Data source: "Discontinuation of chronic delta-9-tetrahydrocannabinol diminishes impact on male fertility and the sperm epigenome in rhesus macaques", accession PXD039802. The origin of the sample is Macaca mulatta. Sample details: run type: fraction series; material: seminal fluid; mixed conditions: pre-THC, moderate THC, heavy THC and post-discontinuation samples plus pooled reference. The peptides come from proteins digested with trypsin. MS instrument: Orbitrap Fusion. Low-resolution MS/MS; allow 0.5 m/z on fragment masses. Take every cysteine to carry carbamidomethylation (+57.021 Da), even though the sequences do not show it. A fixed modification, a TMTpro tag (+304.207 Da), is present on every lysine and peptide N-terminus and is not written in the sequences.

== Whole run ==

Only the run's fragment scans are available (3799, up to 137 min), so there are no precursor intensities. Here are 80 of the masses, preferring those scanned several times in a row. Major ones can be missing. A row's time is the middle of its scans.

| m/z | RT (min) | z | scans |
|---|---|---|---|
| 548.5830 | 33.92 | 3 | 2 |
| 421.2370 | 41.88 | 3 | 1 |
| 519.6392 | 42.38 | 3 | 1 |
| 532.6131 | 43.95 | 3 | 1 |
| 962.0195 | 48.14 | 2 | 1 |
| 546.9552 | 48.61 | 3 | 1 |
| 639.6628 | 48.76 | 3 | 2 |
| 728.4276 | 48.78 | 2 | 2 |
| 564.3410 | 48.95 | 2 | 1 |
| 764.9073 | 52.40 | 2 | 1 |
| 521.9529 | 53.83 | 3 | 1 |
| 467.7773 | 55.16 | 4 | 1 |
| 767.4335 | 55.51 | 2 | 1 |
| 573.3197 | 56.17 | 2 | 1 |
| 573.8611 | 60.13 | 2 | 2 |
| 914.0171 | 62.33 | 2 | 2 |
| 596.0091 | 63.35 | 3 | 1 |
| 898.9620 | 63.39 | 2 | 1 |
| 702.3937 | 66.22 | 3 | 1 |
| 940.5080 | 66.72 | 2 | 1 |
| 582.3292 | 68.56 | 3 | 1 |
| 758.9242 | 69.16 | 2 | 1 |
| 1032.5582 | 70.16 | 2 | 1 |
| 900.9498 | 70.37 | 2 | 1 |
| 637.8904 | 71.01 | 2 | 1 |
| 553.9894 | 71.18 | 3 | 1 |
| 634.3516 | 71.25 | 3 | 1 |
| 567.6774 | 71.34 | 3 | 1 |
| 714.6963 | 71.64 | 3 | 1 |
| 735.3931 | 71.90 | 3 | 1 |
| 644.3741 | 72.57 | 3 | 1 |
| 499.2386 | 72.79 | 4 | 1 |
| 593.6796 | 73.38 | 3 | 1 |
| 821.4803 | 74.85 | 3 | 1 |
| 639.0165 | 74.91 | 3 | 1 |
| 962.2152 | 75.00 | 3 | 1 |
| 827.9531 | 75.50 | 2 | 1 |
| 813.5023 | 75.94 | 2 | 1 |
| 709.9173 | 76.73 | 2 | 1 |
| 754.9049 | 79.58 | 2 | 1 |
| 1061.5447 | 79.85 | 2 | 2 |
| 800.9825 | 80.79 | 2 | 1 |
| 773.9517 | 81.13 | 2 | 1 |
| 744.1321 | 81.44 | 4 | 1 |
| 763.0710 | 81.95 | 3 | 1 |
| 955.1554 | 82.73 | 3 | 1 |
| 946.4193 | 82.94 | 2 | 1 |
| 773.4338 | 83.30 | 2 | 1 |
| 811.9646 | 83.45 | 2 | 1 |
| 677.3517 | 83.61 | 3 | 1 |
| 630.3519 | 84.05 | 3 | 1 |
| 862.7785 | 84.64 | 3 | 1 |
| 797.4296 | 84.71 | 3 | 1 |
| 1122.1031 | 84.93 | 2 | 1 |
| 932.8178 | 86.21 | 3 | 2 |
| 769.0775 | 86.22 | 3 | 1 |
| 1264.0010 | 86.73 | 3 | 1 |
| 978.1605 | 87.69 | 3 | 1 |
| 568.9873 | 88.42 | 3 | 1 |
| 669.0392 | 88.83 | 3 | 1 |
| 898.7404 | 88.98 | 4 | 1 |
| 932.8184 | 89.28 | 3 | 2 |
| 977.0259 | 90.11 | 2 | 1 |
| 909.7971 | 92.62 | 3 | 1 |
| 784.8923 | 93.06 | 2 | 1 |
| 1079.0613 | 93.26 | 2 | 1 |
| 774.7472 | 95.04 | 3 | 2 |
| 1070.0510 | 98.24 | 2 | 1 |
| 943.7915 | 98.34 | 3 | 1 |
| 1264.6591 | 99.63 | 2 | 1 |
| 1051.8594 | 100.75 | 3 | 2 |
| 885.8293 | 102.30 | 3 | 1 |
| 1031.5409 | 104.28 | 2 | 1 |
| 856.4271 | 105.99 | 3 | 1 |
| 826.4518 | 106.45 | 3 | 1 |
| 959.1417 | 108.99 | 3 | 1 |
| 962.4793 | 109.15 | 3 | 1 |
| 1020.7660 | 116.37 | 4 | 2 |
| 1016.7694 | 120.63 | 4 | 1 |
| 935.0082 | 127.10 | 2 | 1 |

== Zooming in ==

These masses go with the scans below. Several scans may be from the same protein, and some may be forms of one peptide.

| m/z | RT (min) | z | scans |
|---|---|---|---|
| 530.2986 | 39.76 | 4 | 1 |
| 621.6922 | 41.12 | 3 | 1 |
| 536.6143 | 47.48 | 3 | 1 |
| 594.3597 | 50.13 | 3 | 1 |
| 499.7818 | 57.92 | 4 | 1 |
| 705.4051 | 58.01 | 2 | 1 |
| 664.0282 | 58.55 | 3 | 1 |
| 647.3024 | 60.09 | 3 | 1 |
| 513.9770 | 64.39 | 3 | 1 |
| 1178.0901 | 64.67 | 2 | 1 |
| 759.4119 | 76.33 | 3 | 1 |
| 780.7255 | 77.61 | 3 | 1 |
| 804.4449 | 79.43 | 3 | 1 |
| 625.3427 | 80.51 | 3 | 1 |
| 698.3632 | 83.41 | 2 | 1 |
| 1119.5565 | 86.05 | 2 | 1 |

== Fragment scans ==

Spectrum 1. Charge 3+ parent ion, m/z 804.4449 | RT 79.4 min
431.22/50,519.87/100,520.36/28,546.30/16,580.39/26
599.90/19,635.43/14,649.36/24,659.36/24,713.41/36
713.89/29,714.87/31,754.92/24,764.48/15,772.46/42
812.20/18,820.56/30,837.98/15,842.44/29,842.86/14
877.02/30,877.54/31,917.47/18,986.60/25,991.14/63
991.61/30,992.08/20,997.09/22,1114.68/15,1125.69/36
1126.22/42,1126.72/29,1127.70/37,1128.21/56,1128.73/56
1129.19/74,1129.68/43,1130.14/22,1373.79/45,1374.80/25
Matched peaks: 431.22 y3, 546.30 y4, 659.36 y5, 772.46 y6, 986.60 y8, 1114.68 y9, 1373.79 y11, 519.87 b4++, 599.90 b5++, 649.36 b6++, 713.41 b7++, 820.56 b9++, 877.02 b10++, 991.14 b12++, 754.92 b8-H2O++, 1374.80 y11 M+1
Suggested sequence: DKADCVQTLLLDQQR
Certainty: confident, 99%
Alternative assignments: none close
Protein: Serotransferrin (TF, F7DHR8)

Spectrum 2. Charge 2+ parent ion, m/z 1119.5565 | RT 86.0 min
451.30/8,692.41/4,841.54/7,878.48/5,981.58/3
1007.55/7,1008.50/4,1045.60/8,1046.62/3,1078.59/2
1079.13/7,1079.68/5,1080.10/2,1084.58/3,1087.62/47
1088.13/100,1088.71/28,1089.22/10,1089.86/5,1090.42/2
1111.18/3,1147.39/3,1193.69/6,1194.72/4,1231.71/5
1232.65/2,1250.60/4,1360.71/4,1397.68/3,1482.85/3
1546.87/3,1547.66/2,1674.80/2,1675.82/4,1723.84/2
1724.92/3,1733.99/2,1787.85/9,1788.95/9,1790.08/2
Matched peaks: 451.30 y1, 841.54 y5, 1045.60 y7, 1231.71 y8, 1360.71 y9, 1546.87 y11, 692.41 b3, 878.48 b5, 1007.55 b6, 1193.69 b7, 1250.60 b8, 1397.68 b9, 1674.80 b12, 1787.85 b13, 1008.50 b6 M+1, 1046.62 y7 M+1, 1194.72 b7 M+1, 1788.95 b13 M+1
Suggested sequence: NSWGEEWGM[+15.9949]GGYIK
Certainty: confident, 99%
Alternative assignments: none close
Protein: Cathepsin L (CTSL, F6VSF4)

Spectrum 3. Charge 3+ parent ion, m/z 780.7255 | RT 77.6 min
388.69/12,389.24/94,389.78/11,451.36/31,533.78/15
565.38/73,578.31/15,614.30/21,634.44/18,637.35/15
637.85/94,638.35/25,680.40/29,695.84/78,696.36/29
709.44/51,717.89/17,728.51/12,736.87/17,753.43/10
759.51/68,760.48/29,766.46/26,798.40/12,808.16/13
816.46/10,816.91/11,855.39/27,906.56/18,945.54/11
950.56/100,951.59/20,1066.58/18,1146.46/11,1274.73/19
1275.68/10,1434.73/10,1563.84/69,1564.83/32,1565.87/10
Matched peaks: 451.36 y1, 565.38 y2, 680.40 y3, 389.24 y4++, 906.56 y5, 1066.58 y6, 533.78 y6++, 695.84 y9++, 816.46 y12++, 578.31 b2, 709.44 b3, 766.46 b4, 950.56 b6, 1274.73 b9, 637.85 b9++, 1434.73 b10, 717.89 b10++, 1563.84 b11, 945.54 b14++, 759.51 y4-H2O, 951.59 b6 M+1, 1275.68 b9 M+1, 1564.83 b11 M+1
Suggested sequence: LCMGPSPNLCEPN[+0.9840]NK
Certainty: fairly confident, 90%
Alternative assignments: LCMGPSPNLCEPNN[+0.9840]K (doubtful, 5%)
Same sequence; the site is what is uncertain.
Protein: Serotransferrin (TF, F7DHR8)

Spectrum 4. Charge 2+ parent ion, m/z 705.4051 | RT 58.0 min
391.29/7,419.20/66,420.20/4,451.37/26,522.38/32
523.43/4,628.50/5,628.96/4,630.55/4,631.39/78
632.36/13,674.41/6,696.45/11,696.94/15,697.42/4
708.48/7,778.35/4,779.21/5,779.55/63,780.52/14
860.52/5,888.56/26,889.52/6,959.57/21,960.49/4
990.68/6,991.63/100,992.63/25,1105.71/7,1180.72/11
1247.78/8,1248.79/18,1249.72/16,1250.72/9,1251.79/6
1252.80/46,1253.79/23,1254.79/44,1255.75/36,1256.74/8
Matched peaks: 451.37 y1, 522.38 y2, 708.48 y3, 779.55 y4, 991.63 y6, 419.20 b1, 631.39 b3, 888.56 b5, 959.57 b6, 391.29 a1, 674.41 a4, 860.52 a5, 696.45 p-H2O++, 420.20 b1 M+1, 523.43 y2 M+1, 632.36 b3 M+1, 780.52 y4 M+1, 889.52 b5 M+1, 960.49 b6 M+1, 992.63 y6 M+1
Suggested sequence: NPDAWAK
Certainty: confident, 99%
Alternative assignments: none close
Protein: Serotransferrin (TF, F7DHR8)

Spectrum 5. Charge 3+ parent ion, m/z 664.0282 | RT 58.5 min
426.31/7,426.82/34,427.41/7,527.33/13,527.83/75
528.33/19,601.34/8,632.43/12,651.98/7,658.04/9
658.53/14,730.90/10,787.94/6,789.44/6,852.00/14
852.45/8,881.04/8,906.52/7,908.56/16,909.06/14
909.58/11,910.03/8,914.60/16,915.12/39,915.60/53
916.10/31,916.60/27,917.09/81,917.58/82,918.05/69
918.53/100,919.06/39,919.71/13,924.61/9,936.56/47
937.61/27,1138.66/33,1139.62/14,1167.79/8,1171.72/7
Matched peaks: 789.44 y6, 936.56 y7, 1138.66 y9, 852.45 b2, 426.82 b2++, 527.83 b4++, 601.34 b5++, 730.90 b7++, 787.94 b8++, 852.00 b9++, 908.56 b10++, 658.04 p-H2O+++, 937.61 y7 M+1, 1139.62 y9 M+1
Suggested sequence: KDSDFQMNQLR
Certainty: confident, 99%
Alternative assignments: none close
Protein: Serotransferrin (TF, F7DHR8)

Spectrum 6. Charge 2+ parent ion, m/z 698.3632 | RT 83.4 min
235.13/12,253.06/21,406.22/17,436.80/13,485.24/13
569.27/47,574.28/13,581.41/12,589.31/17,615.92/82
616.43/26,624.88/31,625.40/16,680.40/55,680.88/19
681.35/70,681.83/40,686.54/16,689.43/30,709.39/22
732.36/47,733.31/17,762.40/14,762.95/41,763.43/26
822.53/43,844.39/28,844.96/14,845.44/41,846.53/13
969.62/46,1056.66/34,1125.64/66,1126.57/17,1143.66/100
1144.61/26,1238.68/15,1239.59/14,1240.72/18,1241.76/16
Matched peaks: 253.06 y2, 574.28 y5, 581.41 b2, 709.39 b3, 822.53 b4, 969.62 b5, 1056.66 b6, 1143.66 b7, 1240.72 b8, 235.13 y2-H2O, 1125.64 b7-H2O, 406.22 a1, 681.35 a3, 689.43 p-H2O++, 1126.57 b7-H2O M+1, 1144.61 b7 M+1, 1241.76 b8 M+1
Suggested sequence: EFQLFSSPH
Certainty: confident, 99%
Alternative assignments: none close
Protein: Serotransferrin (TF, F7DHR8)

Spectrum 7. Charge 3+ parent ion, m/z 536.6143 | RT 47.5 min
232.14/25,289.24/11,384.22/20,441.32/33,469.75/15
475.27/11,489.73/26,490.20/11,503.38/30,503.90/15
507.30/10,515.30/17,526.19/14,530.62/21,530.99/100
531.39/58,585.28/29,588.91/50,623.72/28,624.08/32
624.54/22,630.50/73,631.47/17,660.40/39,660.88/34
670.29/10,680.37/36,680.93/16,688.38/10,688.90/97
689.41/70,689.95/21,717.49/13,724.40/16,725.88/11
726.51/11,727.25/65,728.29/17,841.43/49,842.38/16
Matched peaks: 232.14 y2, 507.30 y4, 670.29 y5, 727.25 y6, 841.43 y7, 489.73 y8++, 531.39 b2, 630.50 b3, 384.22 b4++, 441.32 b5++, 469.75 b6++, 688.90 b9++, 717.49 b10++, 503.38 a2, 530.99 p-H2O+++, 728.29 y6 M+1, 842.38 y7 M+1
Suggested sequence: LIVHNGYCDGR
Certainty: confident, 99%
Alternative assignments: none close
Protein: Retinol-binding protein 4 (RBP4, F7GF01)

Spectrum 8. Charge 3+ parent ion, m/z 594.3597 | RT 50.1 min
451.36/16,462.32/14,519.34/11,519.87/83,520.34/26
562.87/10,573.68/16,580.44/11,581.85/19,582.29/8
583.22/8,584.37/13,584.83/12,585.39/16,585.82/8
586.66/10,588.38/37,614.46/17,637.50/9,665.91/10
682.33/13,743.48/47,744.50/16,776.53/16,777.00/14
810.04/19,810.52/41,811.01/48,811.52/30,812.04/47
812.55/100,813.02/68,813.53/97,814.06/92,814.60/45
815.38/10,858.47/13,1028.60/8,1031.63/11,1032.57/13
Matched peaks: 451.36 y1, 614.46 y2, 743.48 y3, 858.47 y4, 462.32 b3++, 519.87 b4++, 584.37 b5++, 665.91 b6++, 588.38 p-H2O+++, 744.50 y3 M+1
Suggested sequence: KSVDEYK
Certainty: confident, 98%
Alternative assignments: none close
Protein: Serotransferrin (TF, F7DHR8)

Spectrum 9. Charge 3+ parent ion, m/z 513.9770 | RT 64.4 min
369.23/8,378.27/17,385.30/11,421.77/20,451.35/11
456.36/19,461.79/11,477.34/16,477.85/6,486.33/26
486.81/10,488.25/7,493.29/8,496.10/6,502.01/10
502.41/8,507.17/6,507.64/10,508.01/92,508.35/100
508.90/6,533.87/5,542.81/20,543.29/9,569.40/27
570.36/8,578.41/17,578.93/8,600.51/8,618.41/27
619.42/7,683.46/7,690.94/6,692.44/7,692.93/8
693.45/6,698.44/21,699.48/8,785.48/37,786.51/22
Matched peaks: 385.30 y3, 456.36 y4, 569.40 y5, 698.44 y6, 785.48 y7, 461.79 y8++, 618.41 b3, 378.27 b4++, 421.77 b5++, 486.33 b6++, 542.81 b7++, 578.41 b8++, 683.46 b10++, 600.51 b3-H2O, 477.34 b6-H2O++, 533.87 b7-H2O++, 508.35 p-H2O+++, 570.36 y5 M+1, 619.42 b3 M+1, 699.48 y6 M+1, 786.51 y7 M+1
Suggested sequence: VLTHSELAPLR
Certainty: confident, 99%
Alternative assignments: none close
Protein: SPARC-like protein 1 (SPARCL1, F6R2E7)

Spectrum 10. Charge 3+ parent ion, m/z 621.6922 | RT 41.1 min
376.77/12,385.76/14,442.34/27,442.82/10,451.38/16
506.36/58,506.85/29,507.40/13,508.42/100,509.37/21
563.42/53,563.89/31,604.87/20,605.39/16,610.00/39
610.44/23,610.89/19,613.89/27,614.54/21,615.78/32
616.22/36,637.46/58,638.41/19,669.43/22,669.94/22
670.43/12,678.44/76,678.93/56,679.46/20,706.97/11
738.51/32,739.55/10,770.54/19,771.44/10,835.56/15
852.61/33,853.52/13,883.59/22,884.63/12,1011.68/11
Matched peaks: 451.38 y1, 508.42 y2, 637.46 y3, 738.51 y4, 852.61 y5, 770.54 b4, 385.76 b4++, 883.59 b5, 1011.68 b6, 506.36 b6++, 563.42 b7++, 613.89 b8++, 678.44 b9++, 706.97 b10++, 835.56 y5-NH3, 604.87 b8-H2O++, 669.43 b9-H2O++, 442.34 b1 or b5++, 615.78 p-H2O+++, 509.37 y2 M+1, 638.41 y3 M+1, 739.55 y4 M+1, 771.44 b4 M+1, 853.52 y5 M+1, 884.63 b5 M+1
Suggested sequence: HQTVLQNTEGK
Certainty: confident, 99%
Alternative assignments: none close
Protein: Serotransferrin (TF, F7DHR8)

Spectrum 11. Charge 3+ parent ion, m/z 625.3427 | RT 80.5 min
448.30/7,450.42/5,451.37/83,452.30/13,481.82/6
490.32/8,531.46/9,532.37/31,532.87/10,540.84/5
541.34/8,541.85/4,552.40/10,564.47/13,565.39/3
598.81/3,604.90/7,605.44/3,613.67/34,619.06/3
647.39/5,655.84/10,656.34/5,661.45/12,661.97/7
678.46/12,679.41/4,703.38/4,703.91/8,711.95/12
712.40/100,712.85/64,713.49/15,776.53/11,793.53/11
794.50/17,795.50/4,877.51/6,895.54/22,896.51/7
Matched peaks: 451.37 y1, 564.47 y2, 678.46 y3, 793.53 y4, 490.32 y5++, 540.84 y6++, 794.50 b5, 895.54 b6, 448.30 b6++, 598.81 b8++, 655.84 b9++, 712.40 b10++, 661.45 y3-NH3, 877.51 b6-H2O, 776.53 y4-NH3 or b5-H2O, 452.30 y1 M+1, 565.39 y2 M+1, 679.41 y3 M+1, 795.50 b5 M+1, 896.51 b6 M+1
Suggested sequence: SSSDLTWDNLK
Certainty: confident, 99%
Alternative assignments: none close
Protein: Serotransferrin (TF, F7DHR8)

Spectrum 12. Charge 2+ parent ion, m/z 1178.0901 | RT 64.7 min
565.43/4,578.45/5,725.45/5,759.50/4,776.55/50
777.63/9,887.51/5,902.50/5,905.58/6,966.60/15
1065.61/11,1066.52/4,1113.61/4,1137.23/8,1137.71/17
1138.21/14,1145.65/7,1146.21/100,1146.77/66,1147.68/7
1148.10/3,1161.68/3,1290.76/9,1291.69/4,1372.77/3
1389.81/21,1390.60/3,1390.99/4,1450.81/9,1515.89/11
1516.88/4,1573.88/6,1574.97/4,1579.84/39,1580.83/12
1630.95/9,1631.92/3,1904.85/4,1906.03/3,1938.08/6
Matched peaks: 565.43 y2, 776.55 y4, 905.58 y5, 1065.61 y6, 1389.81 y9, 1573.88 y11, 1630.95 y12, 1938.08 y14, 578.45 b2, 725.45 b3, 966.60 b6, 1290.76 b9, 1450.81 b10, 1579.84 b11, 1904.85 b14, 759.50 y4-NH3, 887.51 y5-H2O, 1161.68 y7-NH3, 1372.77 y9-NH3, 777.63 y4 M+1, 1066.52 y6 M+1, 1291.69 b9 M+1, 1574.97 y11 M+1, 1580.83 b11 M+1, 1631.92 y12 M+1, 1906.03 b14 M+1
Suggested sequence: LCM[+15.9949]GPSPNLCEPNNK
Certainty: confident, 99%
Alternative assignments: none close
Protein: Serotransferrin (TF, F7DHR8)

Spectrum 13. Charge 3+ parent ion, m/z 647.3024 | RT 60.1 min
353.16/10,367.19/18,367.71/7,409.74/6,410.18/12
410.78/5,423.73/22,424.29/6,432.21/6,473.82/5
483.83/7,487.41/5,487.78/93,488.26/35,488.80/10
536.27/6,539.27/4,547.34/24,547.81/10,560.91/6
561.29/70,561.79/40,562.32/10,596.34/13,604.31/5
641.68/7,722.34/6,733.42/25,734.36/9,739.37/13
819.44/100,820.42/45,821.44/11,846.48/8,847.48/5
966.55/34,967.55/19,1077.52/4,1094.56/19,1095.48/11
Matched peaks: 536.27 y4, 722.34 y6, 819.44 y7, 410.18 y7++, 966.55 y8, 483.83 y8++, 1094.56 y9, 547.81 y9++, 604.31 y10++, 596.34 b2, 733.42 b3, 367.19 b3++, 846.48 b4, 423.73 b4++, 487.78 b5++, 561.29 b6++, 1077.52 y9-NH3, 641.68 p-H2O+++, 734.36 b3 M+1, 820.42 y7 M+1, 847.48 b4 M+1, 967.55 y8 M+1, 1095.48 y9 M+1
Suggested sequence: MCHLQFPGENCSR
Certainty: confident, 99%
Alternative assignments: none close
Protein: Prostate and testis expressed 1 (PATE1, F6V9X3)

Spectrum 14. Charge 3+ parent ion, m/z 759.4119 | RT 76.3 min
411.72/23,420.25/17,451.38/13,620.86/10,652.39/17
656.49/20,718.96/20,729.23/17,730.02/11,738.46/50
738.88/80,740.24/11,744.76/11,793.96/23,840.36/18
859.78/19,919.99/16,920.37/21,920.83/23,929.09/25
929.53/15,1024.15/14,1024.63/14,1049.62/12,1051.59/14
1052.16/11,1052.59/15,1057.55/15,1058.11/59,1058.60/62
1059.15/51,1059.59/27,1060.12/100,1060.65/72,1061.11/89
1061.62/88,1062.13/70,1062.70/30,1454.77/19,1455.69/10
Matched peaks: 451.38 y1, 929.09 y12++, 420.25 b1, 840.36 b4, 1454.77 b9, 919.99 y12-H2O++, 718.96 y9++ or b9-H2O++, 1455.69 b9 M+1
Suggested sequence: DQYELLCLDNTRK
Certainty: fairly confident, 90%
Alternative assignments: none close
Protein: Serotransferrin (TF, F7DHR8)

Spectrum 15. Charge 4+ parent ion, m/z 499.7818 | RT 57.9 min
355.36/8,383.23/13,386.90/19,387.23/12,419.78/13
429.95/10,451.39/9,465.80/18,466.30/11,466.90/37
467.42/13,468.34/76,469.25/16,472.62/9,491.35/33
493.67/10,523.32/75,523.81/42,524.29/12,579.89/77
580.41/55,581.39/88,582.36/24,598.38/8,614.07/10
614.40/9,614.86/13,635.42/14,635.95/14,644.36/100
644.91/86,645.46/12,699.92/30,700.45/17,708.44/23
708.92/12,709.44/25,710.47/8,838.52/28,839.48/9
Matched peaks: 383.23 y3, 465.80 y5++, 523.32 y6++, 579.89 y7++, 644.36 y8++, 708.44 y9++, 468.34 b1, 581.39 b2, 709.44 b3, 838.52 b4, 467.42 b5-H2O++, 469.25 b1 M+1, 582.36 b2 M+1, 710.47 b3 M+1, 839.48 b4 M+1
Suggested sequence: YLQELDKDHAR
Certainty: confident, 99%
Alternative assignments: none close
Protein: Fucosyltransferase (FUT5rh, Q8WNP1)

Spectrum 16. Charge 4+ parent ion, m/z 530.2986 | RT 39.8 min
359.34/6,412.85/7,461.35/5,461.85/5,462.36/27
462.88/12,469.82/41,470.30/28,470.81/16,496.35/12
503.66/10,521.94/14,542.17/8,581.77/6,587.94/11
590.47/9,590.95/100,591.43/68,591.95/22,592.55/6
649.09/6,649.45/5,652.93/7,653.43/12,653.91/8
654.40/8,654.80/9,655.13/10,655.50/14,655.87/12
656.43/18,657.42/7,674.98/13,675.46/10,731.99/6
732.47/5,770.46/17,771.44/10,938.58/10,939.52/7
Matched peaks: 359.34 y3, 496.35 y4, 656.43 y5, 770.46 y6, 938.58 y8, 469.82 y8++, 462.36 b3++, 590.95 b5++, 674.98 b7++, 731.99 b8++, 657.42 y5 M+1, 771.44 y6 M+1, 939.52 y8 M+1
Suggested sequence: KSVQEPANCHLAR
Certainty: confident, 99%
Alternative assignments: none close
Protein: Serotransferrin (TF, F7DHR8)

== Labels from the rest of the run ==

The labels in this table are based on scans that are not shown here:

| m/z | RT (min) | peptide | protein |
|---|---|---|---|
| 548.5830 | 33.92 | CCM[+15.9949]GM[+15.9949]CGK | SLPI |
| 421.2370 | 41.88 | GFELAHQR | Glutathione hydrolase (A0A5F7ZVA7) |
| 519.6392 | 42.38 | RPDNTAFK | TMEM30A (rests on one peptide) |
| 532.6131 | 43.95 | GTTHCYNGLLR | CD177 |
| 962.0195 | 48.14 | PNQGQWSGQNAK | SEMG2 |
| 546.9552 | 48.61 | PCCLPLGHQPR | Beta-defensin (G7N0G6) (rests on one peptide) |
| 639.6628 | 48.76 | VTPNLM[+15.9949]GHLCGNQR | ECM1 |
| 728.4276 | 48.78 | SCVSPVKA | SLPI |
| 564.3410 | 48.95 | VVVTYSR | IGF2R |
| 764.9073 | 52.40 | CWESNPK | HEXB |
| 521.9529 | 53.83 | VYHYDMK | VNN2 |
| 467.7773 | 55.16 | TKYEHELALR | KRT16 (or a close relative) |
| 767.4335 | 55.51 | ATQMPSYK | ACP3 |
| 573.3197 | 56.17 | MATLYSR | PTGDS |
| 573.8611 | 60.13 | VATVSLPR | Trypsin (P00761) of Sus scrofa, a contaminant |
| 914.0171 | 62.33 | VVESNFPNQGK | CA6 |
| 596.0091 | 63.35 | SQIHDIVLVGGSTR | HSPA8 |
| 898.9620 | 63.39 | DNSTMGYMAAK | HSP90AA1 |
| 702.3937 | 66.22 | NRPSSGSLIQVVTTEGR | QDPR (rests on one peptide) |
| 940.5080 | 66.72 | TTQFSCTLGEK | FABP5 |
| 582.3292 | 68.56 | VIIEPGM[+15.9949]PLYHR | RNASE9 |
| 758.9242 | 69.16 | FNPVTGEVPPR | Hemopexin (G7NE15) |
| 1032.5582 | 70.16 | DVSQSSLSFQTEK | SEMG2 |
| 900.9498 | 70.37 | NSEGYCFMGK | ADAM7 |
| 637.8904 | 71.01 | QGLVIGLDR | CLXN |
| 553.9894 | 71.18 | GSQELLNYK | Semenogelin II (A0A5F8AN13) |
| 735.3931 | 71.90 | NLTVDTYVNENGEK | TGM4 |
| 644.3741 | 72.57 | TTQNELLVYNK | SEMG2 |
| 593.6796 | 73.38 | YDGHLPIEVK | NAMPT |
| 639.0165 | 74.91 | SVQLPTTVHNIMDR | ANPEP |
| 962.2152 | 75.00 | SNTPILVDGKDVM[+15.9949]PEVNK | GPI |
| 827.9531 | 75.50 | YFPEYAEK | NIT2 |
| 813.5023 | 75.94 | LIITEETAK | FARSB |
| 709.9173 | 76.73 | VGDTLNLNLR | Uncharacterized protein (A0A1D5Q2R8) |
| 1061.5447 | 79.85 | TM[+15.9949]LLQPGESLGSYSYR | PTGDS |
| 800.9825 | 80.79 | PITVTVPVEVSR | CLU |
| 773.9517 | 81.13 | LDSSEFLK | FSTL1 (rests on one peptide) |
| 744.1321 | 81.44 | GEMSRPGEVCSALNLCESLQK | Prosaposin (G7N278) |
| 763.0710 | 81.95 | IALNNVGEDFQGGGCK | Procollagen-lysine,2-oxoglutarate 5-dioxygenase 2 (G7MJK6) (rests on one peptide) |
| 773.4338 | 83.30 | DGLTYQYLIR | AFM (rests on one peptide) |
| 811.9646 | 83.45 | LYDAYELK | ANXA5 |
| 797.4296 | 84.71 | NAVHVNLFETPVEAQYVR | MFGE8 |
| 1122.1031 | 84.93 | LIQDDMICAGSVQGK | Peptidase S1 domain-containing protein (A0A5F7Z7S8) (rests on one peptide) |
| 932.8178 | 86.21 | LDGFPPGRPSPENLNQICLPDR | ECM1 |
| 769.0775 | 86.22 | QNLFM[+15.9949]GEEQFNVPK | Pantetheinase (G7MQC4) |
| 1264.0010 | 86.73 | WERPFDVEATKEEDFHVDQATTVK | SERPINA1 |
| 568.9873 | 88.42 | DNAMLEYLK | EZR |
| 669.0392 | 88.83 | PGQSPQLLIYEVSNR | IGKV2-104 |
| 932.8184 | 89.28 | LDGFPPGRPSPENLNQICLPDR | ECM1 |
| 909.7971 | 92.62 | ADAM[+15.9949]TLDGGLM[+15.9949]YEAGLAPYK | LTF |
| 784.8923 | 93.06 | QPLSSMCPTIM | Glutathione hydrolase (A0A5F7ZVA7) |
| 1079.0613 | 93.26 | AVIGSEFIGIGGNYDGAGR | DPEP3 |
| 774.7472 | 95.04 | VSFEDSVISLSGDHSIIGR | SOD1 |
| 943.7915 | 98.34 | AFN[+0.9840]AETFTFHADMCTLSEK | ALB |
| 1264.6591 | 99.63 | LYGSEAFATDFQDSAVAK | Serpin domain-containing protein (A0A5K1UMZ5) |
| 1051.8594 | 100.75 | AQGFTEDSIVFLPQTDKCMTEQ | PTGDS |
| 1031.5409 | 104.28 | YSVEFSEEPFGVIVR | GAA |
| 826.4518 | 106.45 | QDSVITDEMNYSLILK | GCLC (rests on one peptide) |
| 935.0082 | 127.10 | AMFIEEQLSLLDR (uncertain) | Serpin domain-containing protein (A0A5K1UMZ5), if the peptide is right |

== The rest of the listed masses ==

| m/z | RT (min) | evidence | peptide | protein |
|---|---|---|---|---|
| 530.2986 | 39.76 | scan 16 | KSVQEPANCHLAR | Serotransferrin (F7DHR8) |
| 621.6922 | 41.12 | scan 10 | HQTVLQNTEGK | Serotransferrin (F7DHR8) |
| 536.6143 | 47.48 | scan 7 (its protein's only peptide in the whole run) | LIVHNGYCDGR | RBP4 (rests on one peptide) |
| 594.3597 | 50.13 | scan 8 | KSVDEYK | Serotransferrin (F7DHR8) |
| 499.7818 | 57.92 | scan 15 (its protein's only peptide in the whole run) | YLQELDKDHAR | FUT5rh (rests on one peptide) |
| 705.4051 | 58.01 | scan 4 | NPDAWAK | Serotransferrin (F7DHR8) |
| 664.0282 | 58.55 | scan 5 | KDSDFQMNQLR | Serotransferrin (F7DHR8) |
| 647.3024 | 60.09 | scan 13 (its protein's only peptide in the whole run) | MCHLQFPGENCSR | PATE1 (rests on one peptide) |
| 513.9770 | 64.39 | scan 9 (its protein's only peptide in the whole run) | VLTHSELAPLR | SPARCL1 (rests on one peptide) |
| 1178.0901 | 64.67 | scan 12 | LCM[+15.9949]GPSPNLCEPNNK | Serotransferrin (F7DHR8) |
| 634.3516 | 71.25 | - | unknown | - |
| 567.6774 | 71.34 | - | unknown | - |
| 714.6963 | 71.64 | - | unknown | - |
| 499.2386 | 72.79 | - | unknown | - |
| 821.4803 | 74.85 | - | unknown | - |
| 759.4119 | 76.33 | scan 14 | DQYELLCLDNTRK | Serotransferrin (F7DHR8) |
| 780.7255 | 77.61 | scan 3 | LCMGPSPNLCEPN[+0.9840]NK (site uncertain) | Serotransferrin (F7DHR8) |
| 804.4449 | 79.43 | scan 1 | DKADCVQTLLLDQQR | Serotransferrin (F7DHR8) |
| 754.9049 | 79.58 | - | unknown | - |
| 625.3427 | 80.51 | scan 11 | SSSDLTWDNLK | Serotransferrin (F7DHR8) |
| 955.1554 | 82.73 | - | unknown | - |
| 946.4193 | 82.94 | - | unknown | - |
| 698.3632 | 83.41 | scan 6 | EFQLFSSPH | Serotransferrin (F7DHR8) |
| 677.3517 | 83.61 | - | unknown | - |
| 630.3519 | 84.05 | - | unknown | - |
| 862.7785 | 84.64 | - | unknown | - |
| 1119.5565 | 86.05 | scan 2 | NSWGEEWGM[+15.9949]GGYIK | CTSL |
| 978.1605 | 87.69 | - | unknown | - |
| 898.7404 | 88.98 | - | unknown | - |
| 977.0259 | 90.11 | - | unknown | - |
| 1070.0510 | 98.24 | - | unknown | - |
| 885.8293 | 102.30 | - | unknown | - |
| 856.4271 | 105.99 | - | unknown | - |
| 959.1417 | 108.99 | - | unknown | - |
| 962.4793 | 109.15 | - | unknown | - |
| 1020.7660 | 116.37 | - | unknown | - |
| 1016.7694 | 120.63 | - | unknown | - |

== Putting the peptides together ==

- Scans 1, 3, 4, 5, 6, 8, 10, 11, 12, 14 and 16: 10 peptides of Serotransferrin (TF, F7DHR8). These scans cover residues 122-132, 240-258, 300-308, 454-464, 516-530, 554-571, 588-600 and 611-625 of its 698 residues.